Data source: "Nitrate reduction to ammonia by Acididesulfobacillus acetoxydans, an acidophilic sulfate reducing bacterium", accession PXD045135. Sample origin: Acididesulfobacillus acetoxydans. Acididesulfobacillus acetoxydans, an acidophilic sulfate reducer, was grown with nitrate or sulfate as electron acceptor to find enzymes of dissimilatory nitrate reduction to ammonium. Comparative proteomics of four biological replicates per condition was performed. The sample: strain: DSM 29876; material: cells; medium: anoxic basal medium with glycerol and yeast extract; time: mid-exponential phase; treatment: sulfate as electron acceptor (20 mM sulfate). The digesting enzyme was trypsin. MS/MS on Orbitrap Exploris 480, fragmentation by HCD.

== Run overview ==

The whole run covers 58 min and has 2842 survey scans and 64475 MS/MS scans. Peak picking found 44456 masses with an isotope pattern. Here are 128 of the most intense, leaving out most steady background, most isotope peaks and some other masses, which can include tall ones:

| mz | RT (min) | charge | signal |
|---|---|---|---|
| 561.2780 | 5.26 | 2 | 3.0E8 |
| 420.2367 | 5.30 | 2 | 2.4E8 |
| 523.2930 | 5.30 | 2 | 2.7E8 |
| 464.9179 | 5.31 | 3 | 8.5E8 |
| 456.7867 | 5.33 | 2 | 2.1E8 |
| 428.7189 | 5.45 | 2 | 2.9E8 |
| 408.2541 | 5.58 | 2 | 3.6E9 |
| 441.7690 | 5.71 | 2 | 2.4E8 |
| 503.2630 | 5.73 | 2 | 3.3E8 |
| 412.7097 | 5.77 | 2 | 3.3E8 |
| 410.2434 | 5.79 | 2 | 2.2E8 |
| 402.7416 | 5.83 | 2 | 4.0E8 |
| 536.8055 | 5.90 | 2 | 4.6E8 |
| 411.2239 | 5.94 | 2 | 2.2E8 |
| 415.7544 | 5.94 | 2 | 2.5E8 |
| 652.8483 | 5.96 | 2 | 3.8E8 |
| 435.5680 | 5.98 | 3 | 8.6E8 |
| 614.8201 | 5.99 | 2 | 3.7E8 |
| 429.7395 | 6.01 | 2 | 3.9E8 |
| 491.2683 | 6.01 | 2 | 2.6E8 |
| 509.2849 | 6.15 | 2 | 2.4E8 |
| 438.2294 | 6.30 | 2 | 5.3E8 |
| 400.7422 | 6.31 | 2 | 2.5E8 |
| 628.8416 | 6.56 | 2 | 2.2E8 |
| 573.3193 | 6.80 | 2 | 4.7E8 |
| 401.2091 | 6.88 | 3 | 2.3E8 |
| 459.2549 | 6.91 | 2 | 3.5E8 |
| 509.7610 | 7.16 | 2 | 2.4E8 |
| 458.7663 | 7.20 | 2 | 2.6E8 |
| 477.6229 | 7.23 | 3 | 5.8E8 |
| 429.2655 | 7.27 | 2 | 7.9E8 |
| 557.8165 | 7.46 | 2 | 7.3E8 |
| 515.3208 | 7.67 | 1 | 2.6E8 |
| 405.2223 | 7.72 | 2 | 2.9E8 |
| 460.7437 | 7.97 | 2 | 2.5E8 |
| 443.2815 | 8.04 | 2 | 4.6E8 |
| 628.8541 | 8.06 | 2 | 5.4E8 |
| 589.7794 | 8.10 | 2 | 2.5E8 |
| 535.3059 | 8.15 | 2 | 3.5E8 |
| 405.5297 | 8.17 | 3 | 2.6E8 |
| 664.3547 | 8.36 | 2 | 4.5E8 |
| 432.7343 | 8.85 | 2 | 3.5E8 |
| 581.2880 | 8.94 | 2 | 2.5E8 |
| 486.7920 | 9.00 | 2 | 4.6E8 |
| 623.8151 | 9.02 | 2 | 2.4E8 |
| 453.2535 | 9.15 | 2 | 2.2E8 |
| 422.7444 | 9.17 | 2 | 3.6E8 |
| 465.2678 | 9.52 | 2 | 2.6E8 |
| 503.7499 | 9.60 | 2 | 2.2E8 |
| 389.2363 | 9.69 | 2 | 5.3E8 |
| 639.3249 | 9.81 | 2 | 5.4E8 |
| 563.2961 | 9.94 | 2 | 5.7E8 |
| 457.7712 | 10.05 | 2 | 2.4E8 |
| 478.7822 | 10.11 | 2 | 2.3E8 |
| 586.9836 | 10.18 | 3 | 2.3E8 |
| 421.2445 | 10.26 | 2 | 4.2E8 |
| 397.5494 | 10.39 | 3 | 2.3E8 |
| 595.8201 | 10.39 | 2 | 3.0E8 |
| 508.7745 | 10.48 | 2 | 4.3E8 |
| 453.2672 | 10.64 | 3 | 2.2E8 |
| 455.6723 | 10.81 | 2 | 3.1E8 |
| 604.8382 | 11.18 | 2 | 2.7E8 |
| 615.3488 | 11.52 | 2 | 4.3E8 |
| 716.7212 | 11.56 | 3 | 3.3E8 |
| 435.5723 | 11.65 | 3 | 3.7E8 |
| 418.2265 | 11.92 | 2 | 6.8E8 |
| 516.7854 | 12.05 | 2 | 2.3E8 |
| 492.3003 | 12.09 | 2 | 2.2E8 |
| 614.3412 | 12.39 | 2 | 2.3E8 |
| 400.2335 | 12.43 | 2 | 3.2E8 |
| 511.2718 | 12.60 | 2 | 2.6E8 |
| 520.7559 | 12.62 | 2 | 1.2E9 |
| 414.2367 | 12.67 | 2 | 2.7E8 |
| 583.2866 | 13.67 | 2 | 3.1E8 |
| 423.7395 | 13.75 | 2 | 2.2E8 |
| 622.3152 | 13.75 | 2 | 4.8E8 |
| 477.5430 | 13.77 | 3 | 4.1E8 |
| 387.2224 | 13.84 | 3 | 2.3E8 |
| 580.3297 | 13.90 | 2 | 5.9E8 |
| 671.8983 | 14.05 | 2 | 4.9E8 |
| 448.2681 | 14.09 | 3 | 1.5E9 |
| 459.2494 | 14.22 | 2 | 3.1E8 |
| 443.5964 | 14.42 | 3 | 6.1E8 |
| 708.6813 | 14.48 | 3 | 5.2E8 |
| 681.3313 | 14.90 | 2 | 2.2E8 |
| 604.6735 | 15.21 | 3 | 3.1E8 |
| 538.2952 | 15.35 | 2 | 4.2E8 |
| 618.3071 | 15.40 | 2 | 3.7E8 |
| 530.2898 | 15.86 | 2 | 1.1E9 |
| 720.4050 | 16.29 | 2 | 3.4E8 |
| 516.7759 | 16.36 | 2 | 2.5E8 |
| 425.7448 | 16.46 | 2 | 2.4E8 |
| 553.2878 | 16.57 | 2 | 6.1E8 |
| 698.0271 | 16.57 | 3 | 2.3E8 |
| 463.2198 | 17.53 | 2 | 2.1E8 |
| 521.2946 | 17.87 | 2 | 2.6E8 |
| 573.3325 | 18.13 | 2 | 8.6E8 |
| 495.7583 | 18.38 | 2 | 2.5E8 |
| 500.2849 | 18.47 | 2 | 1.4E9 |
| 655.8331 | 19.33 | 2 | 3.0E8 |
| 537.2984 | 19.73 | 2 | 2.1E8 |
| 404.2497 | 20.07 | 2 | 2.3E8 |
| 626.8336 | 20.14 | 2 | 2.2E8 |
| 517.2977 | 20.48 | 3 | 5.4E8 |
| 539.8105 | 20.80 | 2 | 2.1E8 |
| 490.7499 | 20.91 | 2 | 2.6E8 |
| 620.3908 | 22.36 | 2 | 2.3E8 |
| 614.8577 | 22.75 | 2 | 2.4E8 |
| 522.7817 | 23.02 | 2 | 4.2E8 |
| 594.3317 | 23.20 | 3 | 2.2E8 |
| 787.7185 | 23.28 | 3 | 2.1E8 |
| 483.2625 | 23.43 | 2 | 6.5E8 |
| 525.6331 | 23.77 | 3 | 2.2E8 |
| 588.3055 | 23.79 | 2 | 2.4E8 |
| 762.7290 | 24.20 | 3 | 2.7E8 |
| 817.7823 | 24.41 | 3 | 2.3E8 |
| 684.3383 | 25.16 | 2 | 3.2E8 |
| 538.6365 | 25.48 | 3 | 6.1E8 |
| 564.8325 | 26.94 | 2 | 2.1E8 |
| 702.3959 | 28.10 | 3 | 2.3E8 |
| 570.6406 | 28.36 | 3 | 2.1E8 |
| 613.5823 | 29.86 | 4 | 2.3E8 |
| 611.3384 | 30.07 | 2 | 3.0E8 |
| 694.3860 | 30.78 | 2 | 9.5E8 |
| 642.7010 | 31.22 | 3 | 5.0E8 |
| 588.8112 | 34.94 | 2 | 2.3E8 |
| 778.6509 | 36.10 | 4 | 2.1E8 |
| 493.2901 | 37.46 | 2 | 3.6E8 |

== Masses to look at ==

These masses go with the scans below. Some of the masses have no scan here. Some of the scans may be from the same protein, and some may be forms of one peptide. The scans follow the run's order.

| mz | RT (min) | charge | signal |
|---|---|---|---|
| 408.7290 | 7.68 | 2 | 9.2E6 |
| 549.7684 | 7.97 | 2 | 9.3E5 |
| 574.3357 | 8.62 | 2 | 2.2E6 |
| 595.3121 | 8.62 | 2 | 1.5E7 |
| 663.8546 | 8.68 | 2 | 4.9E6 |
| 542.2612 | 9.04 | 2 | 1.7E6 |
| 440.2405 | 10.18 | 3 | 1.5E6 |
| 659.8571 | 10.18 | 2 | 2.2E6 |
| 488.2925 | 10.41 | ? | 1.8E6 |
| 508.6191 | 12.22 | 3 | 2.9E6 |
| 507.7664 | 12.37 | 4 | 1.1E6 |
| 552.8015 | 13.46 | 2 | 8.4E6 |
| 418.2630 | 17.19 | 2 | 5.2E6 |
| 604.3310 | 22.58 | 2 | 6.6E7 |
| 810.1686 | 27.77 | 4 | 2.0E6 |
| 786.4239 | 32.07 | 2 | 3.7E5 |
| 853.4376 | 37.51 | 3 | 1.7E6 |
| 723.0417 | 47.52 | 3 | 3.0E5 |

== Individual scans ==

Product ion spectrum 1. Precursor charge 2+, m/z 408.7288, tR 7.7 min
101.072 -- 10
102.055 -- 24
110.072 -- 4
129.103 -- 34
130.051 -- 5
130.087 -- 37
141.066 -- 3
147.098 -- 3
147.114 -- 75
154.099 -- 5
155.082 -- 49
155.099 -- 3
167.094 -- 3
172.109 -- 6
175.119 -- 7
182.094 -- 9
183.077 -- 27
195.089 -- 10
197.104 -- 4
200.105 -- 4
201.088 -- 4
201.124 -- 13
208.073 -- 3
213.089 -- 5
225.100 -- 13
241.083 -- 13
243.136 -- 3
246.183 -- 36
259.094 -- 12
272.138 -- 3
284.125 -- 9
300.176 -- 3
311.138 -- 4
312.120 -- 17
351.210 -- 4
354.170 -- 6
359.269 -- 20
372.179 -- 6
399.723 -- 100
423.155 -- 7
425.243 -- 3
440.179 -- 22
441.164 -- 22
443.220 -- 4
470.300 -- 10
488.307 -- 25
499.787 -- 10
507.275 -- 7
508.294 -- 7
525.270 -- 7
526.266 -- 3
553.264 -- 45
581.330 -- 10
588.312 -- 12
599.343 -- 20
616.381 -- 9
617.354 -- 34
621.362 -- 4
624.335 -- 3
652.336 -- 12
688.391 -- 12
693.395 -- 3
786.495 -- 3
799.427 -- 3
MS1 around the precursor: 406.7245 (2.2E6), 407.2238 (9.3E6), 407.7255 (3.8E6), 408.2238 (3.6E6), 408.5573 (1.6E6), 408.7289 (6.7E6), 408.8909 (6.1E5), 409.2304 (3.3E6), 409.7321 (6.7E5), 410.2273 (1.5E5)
Fragment matches: 101.072 = a1, 102.055 = E immonium, 129.103 = y1-H2O, 130.087 = y1-NH3, 147.114 = y1, 172.109 = a2, 182.094 = b2-H2O, 183.077 = b2-NH3, 200.105 = b2, 201.088 = internal-AE, 241.083 = internal-EE-H2O, 243.136 = internal-EL, 246.183 = y2, 259.094 = internal-EE, 300.176 = y5-H2O++, 311.138 = b3-H2O, 312.120 = b3-NH3, 354.170 = internal-EEL-H2O, 359.269 = y3, 372.179 = internal-EEL, 399.723 = parent-H2O++, 440.179 = b4-H2O, 441.164 = b4-NH3, 443.220 = internal-AEEL, 470.300 = y4-H2O, 488.307 = y4, 553.264 = b5-H2O, 599.343 = y5-H2O, 617.354 = y5, 652.336 = b6-H2O, 688.391 = y6
Putative IDs:
* QAEELVK, probability 99%

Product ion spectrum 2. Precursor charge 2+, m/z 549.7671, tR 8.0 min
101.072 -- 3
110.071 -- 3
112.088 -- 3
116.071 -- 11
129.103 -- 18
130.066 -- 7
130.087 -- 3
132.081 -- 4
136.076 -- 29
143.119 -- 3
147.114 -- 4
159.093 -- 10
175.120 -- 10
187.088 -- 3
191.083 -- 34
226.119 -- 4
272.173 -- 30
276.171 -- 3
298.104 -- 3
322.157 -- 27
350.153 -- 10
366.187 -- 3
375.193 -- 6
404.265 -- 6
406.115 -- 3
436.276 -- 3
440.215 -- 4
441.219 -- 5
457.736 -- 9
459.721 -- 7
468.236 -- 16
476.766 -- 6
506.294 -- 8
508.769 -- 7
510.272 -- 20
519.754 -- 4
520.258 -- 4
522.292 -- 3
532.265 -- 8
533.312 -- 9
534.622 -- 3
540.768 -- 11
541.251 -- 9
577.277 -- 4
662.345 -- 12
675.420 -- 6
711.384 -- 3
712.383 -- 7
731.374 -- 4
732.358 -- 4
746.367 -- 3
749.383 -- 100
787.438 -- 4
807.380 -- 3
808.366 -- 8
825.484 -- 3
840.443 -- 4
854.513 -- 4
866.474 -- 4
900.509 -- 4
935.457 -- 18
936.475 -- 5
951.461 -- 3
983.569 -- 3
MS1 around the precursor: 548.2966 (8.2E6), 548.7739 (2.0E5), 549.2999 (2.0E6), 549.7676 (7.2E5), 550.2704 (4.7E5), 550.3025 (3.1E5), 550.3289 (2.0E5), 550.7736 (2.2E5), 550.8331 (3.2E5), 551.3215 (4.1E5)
Fragment matches: 112.088 = R-NH3 immonium, 136.076 = Y immonium, 159.093 = W immonium, 175.120 = y1, 276.171 = y2, 322.157 = a2, 350.153 = b2, 366.187 = y6-H2O++, 375.193 = y6++, 404.265 = y3, 459.721 = y7-NH3++, 468.236 = y7++, 533.312 = y4, 540.768 = parent-H2O++, 541.251 = parent-NH3++, 662.345 = y5, 731.374 = y6-H2O, 732.358 = y6-NH3, 749.383 = y6, 935.457 = y7
Putative IDs:
* YWSEEKTR, probability 99%

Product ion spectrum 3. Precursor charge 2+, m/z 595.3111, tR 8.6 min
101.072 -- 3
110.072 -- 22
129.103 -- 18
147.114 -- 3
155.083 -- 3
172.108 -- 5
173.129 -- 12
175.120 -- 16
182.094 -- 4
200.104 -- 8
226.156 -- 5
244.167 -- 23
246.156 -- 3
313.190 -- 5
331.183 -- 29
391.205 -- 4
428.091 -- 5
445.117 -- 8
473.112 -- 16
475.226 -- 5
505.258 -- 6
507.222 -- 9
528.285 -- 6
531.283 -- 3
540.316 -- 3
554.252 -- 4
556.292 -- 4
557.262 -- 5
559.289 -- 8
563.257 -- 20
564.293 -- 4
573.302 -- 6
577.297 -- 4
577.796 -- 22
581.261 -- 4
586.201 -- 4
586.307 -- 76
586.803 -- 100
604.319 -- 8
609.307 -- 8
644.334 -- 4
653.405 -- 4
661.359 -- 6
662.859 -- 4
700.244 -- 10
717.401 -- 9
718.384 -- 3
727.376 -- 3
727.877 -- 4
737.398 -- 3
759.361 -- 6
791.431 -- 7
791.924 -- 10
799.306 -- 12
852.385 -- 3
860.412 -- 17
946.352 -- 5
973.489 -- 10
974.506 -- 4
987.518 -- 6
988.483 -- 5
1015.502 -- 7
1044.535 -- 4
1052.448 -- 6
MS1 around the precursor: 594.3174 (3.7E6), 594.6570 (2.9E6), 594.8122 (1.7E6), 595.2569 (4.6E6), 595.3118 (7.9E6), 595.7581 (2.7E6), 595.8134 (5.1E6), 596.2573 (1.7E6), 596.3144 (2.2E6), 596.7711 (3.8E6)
Fragment matches: 101.072 = a1, 172.108 = a2, 175.120 = y1, 182.094 = b2-H2O, 200.104 = b2, 246.156 = y2, 313.190 = b3, 331.183 = y5++, 505.258 = y4, 531.283 = y9++, 586.307 = parent-H2O++, 586.803 = parent-NH3++, 644.334 = y5-NH3, 661.359 = y5, 759.361 = y6-NH3, 860.412 = y7-NH3, 973.489 = y8-NH3, 1015.502 = b9, 1044.535 = y9-NH3
Putative IDs:
* QAITDRMQAR, probability 99%

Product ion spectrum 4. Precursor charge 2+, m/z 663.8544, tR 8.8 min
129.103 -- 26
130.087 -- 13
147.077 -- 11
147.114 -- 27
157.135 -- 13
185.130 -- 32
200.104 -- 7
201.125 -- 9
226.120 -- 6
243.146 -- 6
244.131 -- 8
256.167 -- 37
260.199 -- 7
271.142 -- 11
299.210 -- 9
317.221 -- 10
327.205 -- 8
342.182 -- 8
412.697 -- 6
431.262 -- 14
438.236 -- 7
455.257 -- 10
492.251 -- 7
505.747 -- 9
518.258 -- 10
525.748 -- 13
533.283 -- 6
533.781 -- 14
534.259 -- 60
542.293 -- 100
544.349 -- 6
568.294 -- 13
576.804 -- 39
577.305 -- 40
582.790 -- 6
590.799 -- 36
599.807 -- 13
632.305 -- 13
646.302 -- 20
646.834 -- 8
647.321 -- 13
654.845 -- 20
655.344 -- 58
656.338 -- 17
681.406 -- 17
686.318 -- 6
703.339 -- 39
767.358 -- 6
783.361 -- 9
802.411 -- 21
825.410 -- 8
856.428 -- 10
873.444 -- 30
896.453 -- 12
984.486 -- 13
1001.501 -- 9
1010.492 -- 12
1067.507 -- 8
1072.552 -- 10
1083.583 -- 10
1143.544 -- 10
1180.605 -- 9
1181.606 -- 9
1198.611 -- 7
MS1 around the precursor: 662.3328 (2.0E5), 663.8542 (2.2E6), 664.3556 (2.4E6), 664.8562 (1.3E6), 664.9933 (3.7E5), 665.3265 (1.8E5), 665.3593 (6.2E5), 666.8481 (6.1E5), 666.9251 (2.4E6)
Fragment matches: 129.103 = y1-H2O, 130.087 = y1-NH3, 147.114 = y1, 226.120 = b2-H2O, 244.131 = b2, 260.199 = y2, 299.210 = y3-H2O, 317.221 = y3, 431.262 = y4, 505.747 = b8++, 525.748 = b9-NH3++, 533.283 = y9-H2O++, 533.781 = y9-NH3++, 534.259 = b9++, 542.293 = y9++, 544.349 = y5, 590.799 = b10++, 599.807 = y10++, 646.302 = b5, 654.845 = parent-H2O++, 655.344 = parent-NH3++, 681.406 = y6, 783.361 = b6, 896.453 = b7, 1010.492 = b8, 1067.507 = b9, 1083.583 = y9, 1180.605 = b10, 1181.606 = b10 iso1, 1198.611 = y10
Putative IDs:
* KDMRDHLNGIK, probability 99%
Likely interfering peptide: LAAAQAVANNKEQ, charge 2, m/z 664.36; its peaks: 147.077 = y1, 185.130 = b2, 256.167 = b3, 327.205 = b4, 518.258 = y4, 632.305 = y5, 703.339 = y6, 802.411 = y7, 873.444 = y8, 1001.501 = y9, 1072.552 = y10

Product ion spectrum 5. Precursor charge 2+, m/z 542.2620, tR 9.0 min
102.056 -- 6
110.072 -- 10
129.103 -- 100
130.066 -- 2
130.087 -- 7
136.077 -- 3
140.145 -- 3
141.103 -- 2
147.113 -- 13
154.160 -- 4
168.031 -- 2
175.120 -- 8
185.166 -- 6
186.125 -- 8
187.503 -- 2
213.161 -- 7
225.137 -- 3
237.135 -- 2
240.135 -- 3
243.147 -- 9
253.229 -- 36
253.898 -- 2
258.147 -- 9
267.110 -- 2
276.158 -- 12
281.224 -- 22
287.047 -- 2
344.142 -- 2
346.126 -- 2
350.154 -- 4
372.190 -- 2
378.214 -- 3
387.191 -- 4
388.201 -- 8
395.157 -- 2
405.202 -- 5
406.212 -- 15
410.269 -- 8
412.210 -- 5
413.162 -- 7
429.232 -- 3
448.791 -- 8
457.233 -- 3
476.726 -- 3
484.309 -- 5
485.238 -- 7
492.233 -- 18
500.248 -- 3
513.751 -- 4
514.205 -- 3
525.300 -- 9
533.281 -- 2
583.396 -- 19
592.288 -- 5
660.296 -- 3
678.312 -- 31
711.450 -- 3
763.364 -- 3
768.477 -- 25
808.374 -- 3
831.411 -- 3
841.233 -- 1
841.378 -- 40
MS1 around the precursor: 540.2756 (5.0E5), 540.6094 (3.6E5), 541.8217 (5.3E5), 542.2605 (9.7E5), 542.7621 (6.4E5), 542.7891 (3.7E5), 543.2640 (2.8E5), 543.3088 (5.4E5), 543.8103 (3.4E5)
Fragment matches: 102.056 = E immonium, 129.103 = y1-H2O, 130.087 = y1-NH3, 136.077 = Y immonium, 147.113 = y1, 225.137 = b3-H2O, 243.147 = b3, 258.147 = y2-H2O, 276.158 = y2, 346.126 = internal-SEE, 378.214 = a4, 387.191 = y3-H2O, 388.201 = b4-H2O, 405.202 = y3, 406.212 = b4, 476.726 = y7-NH3++, 485.238 = y7++, 492.233 = y4, 513.751 = y8++, 592.288 = b5, 660.296 = y5-H2O, 678.312 = y5, 808.374 = b7, 841.378 = y6
Putative IDs:
* GGKYWSEEK, probability 99%
Likely interfering peptide: DAKGQPVLVR, charge 2, m/z 541.82; its peaks: 175.120 = y1, 372.190 = b4, 500.248 = b5, 583.396 = y5, 768.477 = y7

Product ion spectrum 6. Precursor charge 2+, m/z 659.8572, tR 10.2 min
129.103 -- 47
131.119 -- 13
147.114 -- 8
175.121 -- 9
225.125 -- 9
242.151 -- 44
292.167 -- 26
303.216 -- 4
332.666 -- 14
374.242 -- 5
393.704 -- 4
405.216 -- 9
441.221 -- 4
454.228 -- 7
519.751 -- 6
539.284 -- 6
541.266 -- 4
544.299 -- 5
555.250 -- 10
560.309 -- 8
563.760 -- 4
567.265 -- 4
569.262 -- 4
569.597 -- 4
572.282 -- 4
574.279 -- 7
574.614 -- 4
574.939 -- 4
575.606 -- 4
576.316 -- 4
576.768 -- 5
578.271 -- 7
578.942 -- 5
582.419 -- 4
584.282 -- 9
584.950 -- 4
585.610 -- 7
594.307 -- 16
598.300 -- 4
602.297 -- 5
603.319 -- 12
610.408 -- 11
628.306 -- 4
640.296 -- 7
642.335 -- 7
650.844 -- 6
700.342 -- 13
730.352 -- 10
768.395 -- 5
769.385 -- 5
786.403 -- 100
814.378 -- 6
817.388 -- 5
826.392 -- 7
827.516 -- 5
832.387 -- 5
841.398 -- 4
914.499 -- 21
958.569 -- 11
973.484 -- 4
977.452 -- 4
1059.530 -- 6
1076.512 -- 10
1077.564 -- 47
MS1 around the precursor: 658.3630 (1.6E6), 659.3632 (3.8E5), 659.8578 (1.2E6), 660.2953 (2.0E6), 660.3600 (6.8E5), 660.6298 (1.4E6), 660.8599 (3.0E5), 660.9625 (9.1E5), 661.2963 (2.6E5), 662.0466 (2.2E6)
Fragment matches: 129.103 = y1-H2O, 147.114 = y1, 225.125 = b2-NH3, 242.151 = b2, 292.167 = internal-YK, 374.242 = y3, 393.704 = y7++, 405.216 = b3, 539.284 = y9++, 560.309 = y5, 594.307 = y10-H2O++, 603.319 = y10++, 640.296 = internal-PEGENL, 768.395 = y7-H2O, 769.385 = y7-NH3, 786.403 = y7, 914.499 = y8, 1077.564 = y9
Putative IDs:
* IQYKPEGENLK, probability 99%

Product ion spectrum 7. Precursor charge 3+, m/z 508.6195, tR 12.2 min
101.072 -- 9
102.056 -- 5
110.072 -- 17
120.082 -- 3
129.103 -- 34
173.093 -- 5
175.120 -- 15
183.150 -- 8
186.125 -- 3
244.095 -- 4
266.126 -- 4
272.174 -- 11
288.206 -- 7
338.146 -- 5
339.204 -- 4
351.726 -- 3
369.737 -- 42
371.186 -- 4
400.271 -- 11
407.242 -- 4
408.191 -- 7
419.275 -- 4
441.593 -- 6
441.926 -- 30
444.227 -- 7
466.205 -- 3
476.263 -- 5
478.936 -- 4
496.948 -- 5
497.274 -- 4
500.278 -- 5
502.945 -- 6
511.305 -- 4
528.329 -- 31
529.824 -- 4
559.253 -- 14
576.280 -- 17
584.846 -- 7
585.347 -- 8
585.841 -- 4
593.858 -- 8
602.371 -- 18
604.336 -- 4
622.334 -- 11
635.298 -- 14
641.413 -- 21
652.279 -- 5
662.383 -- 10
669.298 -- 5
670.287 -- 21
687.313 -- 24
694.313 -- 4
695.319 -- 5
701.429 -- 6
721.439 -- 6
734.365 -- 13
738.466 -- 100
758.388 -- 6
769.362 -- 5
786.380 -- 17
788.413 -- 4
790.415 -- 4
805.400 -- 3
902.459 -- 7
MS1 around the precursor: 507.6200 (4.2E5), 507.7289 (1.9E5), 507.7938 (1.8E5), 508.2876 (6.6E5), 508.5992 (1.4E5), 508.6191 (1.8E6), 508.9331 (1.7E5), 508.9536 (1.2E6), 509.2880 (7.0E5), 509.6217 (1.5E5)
Fragment matches: 101.072 = Q immonium, 102.056 = E immonium, 120.082 = F immonium, 175.120 = y1, 186.125 = internal-GK, 244.095 = internal-DQ, 272.174 = y2, 339.204 = internal-PLQ, 369.737 = y6++, 400.271 = y3, 419.275 = y7++, 444.227 = b4, 502.945 = parent-NH3+++, 511.305 = y4-NH3, 528.329 = y4, 559.253 = b5, 641.413 = y5, 669.298 = b6-H2O, 670.287 = b6-NH3, 687.313 = b6, 721.439 = y6-NH3, 738.466 = y6, 758.388 = a7, 769.362 = b7-NH3, 786.380 = b7
Putative IDs:
* (pyro)-EGKFDQVPLQKPR, probability 70%

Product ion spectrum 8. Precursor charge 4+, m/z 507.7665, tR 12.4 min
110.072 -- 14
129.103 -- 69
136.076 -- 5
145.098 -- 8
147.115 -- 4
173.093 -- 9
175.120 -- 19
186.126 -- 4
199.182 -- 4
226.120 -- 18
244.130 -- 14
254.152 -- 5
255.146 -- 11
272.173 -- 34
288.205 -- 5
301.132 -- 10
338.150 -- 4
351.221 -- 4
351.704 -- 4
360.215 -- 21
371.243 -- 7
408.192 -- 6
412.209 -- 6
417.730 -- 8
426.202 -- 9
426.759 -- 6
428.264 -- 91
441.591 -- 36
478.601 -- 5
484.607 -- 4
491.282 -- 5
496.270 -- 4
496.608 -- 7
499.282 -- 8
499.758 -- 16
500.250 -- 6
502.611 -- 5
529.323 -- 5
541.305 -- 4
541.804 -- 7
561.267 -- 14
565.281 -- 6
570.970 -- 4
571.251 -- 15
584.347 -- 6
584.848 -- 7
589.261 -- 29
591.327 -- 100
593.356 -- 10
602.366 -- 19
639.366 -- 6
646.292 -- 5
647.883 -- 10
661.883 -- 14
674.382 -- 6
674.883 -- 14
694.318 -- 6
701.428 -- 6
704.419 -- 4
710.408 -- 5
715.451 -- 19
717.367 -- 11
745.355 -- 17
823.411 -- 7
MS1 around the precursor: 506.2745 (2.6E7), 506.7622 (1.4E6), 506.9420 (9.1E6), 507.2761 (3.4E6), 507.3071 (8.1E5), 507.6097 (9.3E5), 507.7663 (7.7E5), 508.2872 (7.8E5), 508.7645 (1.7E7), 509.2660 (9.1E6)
Fragment matches: 110.072 = H immonium, 129.103 = y1-H2O, 136.076 = Y immonium, 147.115 = y1, 412.209 = y7++, 496.270 = y12+++, 496.608 = y12+++ iso1, 823.411 = y7
Putative IDs:
* EGIQNKLYKMPENAQHK, probability 60%

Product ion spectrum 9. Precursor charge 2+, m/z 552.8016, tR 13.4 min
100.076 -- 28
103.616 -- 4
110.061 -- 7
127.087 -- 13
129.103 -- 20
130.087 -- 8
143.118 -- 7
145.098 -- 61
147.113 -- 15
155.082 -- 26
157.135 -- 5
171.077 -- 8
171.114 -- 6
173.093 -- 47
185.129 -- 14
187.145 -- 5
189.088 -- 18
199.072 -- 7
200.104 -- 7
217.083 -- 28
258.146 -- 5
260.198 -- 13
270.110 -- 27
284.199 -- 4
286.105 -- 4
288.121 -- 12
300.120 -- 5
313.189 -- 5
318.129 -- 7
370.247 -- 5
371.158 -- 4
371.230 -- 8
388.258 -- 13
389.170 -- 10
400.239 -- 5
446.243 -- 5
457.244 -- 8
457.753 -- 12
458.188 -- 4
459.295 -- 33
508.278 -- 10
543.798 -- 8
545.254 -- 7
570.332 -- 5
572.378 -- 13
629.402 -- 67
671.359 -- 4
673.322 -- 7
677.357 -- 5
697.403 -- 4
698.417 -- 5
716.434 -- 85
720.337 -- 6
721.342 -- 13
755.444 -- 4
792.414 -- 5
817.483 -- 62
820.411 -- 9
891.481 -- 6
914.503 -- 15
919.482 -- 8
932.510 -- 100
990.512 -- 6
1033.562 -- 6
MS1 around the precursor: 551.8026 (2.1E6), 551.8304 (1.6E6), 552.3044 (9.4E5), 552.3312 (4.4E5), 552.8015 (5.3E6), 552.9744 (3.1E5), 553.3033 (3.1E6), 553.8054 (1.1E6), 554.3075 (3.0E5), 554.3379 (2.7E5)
Fragment matches: 129.103 = y1-H2O, 130.087 = y1-NH3, 143.118 = internal-GL-CO, 145.098 = a2, 147.113 = y1, 155.082 = b2-H2O, 157.135 = internal-LA-CO, 171.077 = internal-TS-H2O, 171.114 = internal-GL, 173.093 = b2, 185.129 = internal-LA, 189.088 = internal-TS, 199.072 = internal-TD-H2O, 200.104 = internal-AQ, 217.083 = internal-TD, 258.146 = internal-SGL, 260.198 = y2, 270.110 = b3-H2O, 288.121 = b3, 300.120 = internal-TDT-H2O, 313.189 = internal-LAQ, 318.129 = internal-TDT, 370.247 = y3-H2O, 371.158 = b4-H2O, 371.230 = y3-NH3, 388.258 = y3, 389.170 = b4, 400.239 = y8-H2O++, 457.753 = y9-H2O++, 458.188 = b5-H2O, 459.295 = y4, 508.278 = y10-H2O++, 543.798 = parent-H2O++, 572.378 = y5, 629.402 = y6, 698.417 = y7-H2O, 716.434 = y7, 817.483 = y8, 914.503 = y9-H2O, 932.510 = y9, 1033.562 = y10
Putative IDs:
* ATDTSGLAQIK, probability 99%

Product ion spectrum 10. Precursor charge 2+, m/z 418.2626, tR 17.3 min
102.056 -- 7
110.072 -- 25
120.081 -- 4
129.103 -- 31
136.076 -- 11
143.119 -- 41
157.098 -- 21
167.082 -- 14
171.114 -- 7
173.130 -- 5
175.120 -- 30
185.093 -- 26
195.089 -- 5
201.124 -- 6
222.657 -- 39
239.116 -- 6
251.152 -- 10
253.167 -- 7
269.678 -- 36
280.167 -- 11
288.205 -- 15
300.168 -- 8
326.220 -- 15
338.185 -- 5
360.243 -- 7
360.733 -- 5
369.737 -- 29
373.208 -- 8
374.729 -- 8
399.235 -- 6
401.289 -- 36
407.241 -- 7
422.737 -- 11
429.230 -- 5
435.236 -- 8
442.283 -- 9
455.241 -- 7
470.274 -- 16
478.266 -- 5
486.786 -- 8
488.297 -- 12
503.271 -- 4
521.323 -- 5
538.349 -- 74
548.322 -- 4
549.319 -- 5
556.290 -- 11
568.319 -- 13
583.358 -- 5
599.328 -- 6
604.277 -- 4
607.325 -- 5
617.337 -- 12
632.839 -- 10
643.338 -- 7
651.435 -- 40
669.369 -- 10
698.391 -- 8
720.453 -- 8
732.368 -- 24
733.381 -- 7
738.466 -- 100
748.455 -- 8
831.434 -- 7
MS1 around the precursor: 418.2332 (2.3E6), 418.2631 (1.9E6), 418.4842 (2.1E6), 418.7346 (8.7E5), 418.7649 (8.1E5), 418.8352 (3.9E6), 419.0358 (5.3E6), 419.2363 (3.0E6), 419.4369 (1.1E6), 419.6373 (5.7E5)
Fragment matches: 110.072 = H immonium, 157.098 = a2, 167.082 = b2-H2O, 173.130 = internal-SL-CO, 175.120 = y1, 185.093 = b2, 201.124 = internal-SL, 251.152 = internal-LH, 269.678 = y4++, 280.167 = b3-H2O, 288.205 = y2, 326.220 = y5++, 338.185 = internal-SLH, 360.733 = y6-H2O++, 369.737 = y6++, 401.289 = y3, 407.241 = a4, 435.236 = b4, 521.323 = y4-NH3, 538.349 = y4, 548.322 = b5, 651.435 = y5, 720.453 = y6-H2O, 738.466 = y6
Putative IDs:
* PSLHILR, probability 99%

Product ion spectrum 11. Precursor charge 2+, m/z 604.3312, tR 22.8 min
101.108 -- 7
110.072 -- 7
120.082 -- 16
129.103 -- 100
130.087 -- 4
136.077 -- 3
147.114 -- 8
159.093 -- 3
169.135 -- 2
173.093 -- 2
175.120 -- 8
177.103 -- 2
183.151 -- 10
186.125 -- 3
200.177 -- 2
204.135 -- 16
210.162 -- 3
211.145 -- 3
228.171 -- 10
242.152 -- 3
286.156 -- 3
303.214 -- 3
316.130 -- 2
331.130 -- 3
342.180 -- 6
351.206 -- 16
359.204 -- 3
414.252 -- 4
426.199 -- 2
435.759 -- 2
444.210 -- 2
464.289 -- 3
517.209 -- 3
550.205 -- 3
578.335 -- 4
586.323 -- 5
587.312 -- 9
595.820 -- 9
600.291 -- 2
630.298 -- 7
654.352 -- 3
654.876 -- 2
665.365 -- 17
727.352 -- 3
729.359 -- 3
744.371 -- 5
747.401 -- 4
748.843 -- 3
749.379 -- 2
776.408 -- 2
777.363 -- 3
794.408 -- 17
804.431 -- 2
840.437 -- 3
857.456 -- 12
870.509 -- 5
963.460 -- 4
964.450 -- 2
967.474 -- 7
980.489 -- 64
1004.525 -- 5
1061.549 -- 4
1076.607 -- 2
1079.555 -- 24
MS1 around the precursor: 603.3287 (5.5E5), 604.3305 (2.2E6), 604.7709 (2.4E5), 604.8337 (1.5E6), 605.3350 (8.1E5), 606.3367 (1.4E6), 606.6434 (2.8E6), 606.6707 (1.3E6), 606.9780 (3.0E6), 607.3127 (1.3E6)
Fragment matches: 101.108 = a1, 120.082 = F immonium, 129.103 = y1-H2O, 130.087 = y1-NH3, 147.114 = y1, 159.093 = W immonium, 186.125 = y2-H2O, 200.177 = a2, 204.135 = y2, 210.162 = b2-H2O, 211.145 = b2-NH3, 228.171 = b2, 286.156 = internal-VW, 316.130 = internal-WE, 351.206 = y3, 414.252 = b3, 444.210 = internal-ESNI, 464.289 = y4, 517.209 = internal-WESN, 578.335 = y5, 595.820 = parent-NH3++, 665.365 = y6, 727.352 = b6-NH3, 744.371 = b6, 794.408 = y7, 840.437 = b7-NH3, 857.456 = b7, 963.460 = y8-NH3, 980.489 = y8, 1004.525 = b8, 1061.549 = b9, 1079.555 = y9
Putative IDs:
* KVWESNIFGK, probability 99%

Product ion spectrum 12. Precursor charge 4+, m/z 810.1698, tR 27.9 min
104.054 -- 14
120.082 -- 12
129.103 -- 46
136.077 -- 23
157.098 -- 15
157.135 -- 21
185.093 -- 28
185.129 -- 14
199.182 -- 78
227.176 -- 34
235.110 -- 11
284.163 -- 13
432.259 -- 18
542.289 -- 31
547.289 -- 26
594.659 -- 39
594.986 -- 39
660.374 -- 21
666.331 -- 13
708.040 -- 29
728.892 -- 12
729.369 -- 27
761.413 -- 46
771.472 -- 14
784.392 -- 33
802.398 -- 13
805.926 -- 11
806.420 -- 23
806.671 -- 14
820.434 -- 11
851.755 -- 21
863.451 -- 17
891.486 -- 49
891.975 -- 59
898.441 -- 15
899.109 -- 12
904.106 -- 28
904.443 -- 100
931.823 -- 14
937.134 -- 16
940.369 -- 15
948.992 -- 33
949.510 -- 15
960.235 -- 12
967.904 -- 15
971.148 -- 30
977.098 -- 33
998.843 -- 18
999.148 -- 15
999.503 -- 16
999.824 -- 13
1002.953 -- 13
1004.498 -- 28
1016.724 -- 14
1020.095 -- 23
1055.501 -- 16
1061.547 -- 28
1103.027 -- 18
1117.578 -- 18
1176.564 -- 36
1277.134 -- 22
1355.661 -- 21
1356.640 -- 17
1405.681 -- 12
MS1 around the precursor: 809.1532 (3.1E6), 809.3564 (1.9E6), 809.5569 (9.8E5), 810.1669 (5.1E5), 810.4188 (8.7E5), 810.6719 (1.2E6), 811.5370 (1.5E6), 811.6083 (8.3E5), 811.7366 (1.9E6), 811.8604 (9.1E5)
Fragment matches: 104.054 = M immonium, 120.082 = F immonium, 129.103 = y1-H2O, 136.077 = Y immonium, 199.182 = a2, 227.176 = b2, 542.289 = y9++, 806.420 = y13++, 863.451 = y14++, 904.106 = y23+++, 937.134 = y24+++, 1004.498 = y26+++, 1103.027 = y18++, 1176.564 = y19++, 1355.661 = y23++
Putative IDs:
* IITTVGTSIFSNYDNERKDMRDHLNGIK, probability 90%

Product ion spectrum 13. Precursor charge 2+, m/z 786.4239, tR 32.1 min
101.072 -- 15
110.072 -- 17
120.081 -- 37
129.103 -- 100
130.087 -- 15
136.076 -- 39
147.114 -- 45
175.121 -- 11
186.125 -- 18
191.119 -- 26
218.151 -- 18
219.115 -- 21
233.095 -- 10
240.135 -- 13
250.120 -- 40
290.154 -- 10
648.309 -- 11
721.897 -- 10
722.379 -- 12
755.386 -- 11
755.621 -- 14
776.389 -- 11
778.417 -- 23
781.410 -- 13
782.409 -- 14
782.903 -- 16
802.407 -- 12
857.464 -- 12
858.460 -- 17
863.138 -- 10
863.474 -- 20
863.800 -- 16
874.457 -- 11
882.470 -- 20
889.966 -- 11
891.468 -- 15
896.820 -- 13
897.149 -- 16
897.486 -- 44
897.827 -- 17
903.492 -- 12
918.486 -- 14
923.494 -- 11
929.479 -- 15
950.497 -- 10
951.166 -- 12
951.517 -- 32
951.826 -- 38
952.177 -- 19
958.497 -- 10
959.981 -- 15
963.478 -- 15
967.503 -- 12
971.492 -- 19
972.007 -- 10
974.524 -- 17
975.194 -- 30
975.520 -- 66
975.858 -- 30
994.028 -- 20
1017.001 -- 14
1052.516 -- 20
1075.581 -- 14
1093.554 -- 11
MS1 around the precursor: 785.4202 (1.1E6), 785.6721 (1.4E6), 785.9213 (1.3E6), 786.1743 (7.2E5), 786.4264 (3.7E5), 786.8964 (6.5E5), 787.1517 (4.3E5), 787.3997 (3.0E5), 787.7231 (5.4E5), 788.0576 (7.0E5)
Fragment matches: none made
Putative IDs: no peptide assigned

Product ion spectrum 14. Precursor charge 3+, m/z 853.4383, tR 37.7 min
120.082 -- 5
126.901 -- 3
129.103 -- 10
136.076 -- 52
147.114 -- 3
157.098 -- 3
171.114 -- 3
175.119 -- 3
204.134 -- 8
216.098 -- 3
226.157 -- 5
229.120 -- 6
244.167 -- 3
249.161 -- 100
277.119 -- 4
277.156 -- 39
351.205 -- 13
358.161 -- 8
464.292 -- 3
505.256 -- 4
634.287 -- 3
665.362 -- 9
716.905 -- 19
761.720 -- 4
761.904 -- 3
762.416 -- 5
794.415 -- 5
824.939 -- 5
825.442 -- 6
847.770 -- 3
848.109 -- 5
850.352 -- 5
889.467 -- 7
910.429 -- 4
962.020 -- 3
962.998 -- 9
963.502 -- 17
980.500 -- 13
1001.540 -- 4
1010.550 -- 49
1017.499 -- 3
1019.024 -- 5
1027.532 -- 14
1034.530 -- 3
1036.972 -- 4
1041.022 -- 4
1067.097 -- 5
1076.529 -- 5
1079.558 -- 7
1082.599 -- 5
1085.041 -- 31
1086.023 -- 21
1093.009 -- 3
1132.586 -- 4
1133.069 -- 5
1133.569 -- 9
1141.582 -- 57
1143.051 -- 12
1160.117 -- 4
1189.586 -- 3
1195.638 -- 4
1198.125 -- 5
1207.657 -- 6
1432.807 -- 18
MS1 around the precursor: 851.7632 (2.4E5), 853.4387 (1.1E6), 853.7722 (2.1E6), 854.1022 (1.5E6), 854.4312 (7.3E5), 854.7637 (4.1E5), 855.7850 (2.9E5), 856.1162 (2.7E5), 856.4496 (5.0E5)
Against scan 11, this peptide measures about 1350.65 Da heavier. Shared peaks include scan 11's y1, y2, y3, y4, y6, y7, y8 and y9.
Fragment matches: 120.082 = F immonium, 129.103 = y1-H2O, 136.076 = Y immonium, 147.114 = y1, 204.134 = y2, 226.157 = internal-PK, 229.120 = internal-LD, 249.161 = a2, 277.119 = internal-EF, 277.156 = b2, 351.205 = y3, 358.161 = internal-LDE, 464.292 = y4, 665.362 = y6, 716.905 = y12++, 794.415 = y7, 824.939 = y14++, 825.442 = y14++ iso1, 847.770 = parent-NH3+++, 848.109 = parent-NH3+++ iso1, 889.467 = y15++, 910.429 = b7, 962.998 = y16++, 963.502 = y16++ iso1, 980.500 = y8, 1019.024 = y17-NH3++, 1027.532 = y17++, 1076.529 = y18-NH3++, 1079.558 = y9, 1085.041 = y18++, 1132.586 = y19-H2O++, 1133.069 = y19-NH3++, 1133.569 = y19-NH3++ iso1, 1141.582 = y19++, 1189.586 = y20-NH3++, 1198.125 = y20++, 1207.657 = y10, 1432.807 = y12
Putative IDs:
* YILDEFETDPKKVWESNIFGK, probability 99%

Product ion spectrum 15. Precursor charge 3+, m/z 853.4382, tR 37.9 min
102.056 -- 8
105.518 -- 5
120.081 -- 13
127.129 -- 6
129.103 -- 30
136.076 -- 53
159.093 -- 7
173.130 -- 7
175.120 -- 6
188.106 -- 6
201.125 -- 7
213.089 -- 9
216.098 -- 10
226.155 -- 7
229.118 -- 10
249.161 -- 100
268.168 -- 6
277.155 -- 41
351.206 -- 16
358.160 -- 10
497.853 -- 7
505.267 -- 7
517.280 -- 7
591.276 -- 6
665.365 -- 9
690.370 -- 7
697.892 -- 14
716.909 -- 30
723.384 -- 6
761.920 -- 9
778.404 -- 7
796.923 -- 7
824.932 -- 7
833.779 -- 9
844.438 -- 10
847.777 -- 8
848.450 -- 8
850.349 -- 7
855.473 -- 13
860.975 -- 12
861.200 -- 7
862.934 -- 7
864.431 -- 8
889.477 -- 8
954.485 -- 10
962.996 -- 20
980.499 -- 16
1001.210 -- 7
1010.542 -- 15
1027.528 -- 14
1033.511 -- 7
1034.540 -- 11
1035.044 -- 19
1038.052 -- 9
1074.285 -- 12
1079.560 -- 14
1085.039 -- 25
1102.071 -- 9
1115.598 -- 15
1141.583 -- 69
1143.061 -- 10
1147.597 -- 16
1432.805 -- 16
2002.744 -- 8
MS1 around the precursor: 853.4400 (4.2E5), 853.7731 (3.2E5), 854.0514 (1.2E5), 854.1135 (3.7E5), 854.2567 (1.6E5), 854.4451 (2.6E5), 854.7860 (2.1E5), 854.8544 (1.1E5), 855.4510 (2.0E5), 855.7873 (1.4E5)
The same precursor as scan 14 and at about the same time. Recurring here: scan 14's y12, y12++, y14++, y15++, y16++, y17++, y18++ and y19++.
Fragment matches: 102.056 = E immonium, 120.081 = F immonium, 129.103 = y1-H2O, 136.076 = Y immonium, 159.093 = W immonium, 201.125 = internal-LD-CO, 213.089 = internal-DP, 226.155 = internal-PK, 229.118 = internal-LD, 249.161 = a2, 277.155 = b2, 351.206 = y3, 505.267 = b4, 665.365 = y6, 716.909 = y12++, 824.932 = y14++, 847.777 = parent-NH3+++, 889.477 = y15++, 954.485 = y16-NH3++, 962.996 = y16++, 980.499 = y8, 1027.528 = y17++, 1079.560 = y9, 1085.039 = y18++, 1141.583 = y19++, 1432.805 = y12
Putative IDs:
* YILDEFETDPKKVWESNIFGK, probability 99%

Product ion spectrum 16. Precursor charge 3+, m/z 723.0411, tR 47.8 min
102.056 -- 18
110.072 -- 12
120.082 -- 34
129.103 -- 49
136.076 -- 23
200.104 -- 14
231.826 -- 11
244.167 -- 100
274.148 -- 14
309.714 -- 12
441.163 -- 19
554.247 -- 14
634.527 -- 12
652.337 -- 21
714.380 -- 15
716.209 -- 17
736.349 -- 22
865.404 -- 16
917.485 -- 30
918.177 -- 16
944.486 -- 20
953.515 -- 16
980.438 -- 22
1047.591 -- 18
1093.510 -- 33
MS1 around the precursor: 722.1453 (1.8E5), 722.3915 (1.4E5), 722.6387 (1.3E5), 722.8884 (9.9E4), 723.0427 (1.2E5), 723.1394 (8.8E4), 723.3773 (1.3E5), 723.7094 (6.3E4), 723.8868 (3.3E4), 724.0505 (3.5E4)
Fragment matches: 102.056 = E immonium, 120.082 = F immonium, 129.103 = y1-H2O, 136.076 = Y immonium, 200.104 = b2, 244.167 = y2, 441.163 = b4-NH3, 554.247 = b5-NH3, 652.337 = b6-H2O, 736.349 = y6, 865.404 = y7, 944.486 = b8-NH3, 980.438 = y8, 1093.510 = y9
Putative IDs:
* QAEELVKYILDEFETDPK, probability 90%

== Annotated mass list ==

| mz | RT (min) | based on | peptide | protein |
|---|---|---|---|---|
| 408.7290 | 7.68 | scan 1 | QAEELVK | Stage IV sporulation protein A (A0A8S0Y3G1) |
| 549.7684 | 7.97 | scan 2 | YWSEEKTR | CRISPR-associated protein APE2256 (A0A8S0WQR9) |
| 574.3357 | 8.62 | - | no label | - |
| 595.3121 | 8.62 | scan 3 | QAITDRMQAR | DUF2680 domain-containing protein (A0A8S0WG29) |
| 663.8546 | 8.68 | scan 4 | KDMRDHLNGIK | CRISPR-associated protein APE2256 (A0A8S0WQR9) |
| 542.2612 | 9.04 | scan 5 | GGKYWSEEK | CRISPR-associated protein APE2256 (A0A8S0WQR9) |
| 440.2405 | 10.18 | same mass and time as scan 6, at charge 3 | IQYKPEGENLK | CRISPR-associated protein APE2256 (A0A8S0WQR9) |
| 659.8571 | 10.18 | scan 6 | IQYKPEGENLK | CRISPR-associated protein APE2256 (A0A8S0WQR9) |
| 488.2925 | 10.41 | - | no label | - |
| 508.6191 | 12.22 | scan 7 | (pyro)-EGKFDQVPLQKPR (uncertain) | CRISPR-associated protein APE2256 (A0A8S0WQR9), if the peptide is right |
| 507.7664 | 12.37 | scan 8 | EGIQNKLYKMPENAQHK (uncertain) | Stage IV sporulation protein A (A0A8S0Y3G1), if the peptide is right |
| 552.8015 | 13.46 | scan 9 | ATDTSGLAQIK | DUF2680 domain-containing protein (A0A8S0WG29) |
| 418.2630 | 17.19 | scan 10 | PSLHILR | Stage IV sporulation protein A (A0A8S0Y3G1) |
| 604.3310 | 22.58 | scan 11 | KVWESNIFGK | Stage IV sporulation protein A (A0A8S0Y3G1) |
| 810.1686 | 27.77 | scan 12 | IITTVGTSIFSNYDNERKDMRDHLNGIK | CRISPR-associated protein APE2256 (A0A8S0WQR9) |
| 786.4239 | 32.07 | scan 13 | no label | - |
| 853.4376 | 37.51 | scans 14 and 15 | YILDEFETDPKKVWESNIFGK | Stage IV sporulation protein A (A0A8S0Y3G1) |
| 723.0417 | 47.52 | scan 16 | QAEELVKYILDEFETDPK | Stage IV sporulation protein A (A0A8S0Y3G1) |

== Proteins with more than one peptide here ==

- Scans 1, 10, 11, 14, 15 and 16: 5 peptides of Stage IV sporulation protein A (DEACI_2607, A0A8S0Y3G1). These scans cover residues 400-406 and 422-449 of its 494 residues. Scan 8 may belong here too.
- Scans 2, 4, 5, 6 and 12: 5 peptides of CRISPR-associated protein APE2256 (DEACI_0431, A0A8S0WQR9). These scans cover residues 4-31, 279-289 and 342-352 of its 394 residues. Scan 7 may belong here too.
- Scans 3 and 9: 2 peptides of DUF2680 domain-containing protein (DEACI_1473, A0A8S0WG29). These scans cover residues 25-35 and 109-118 of its 179 residues.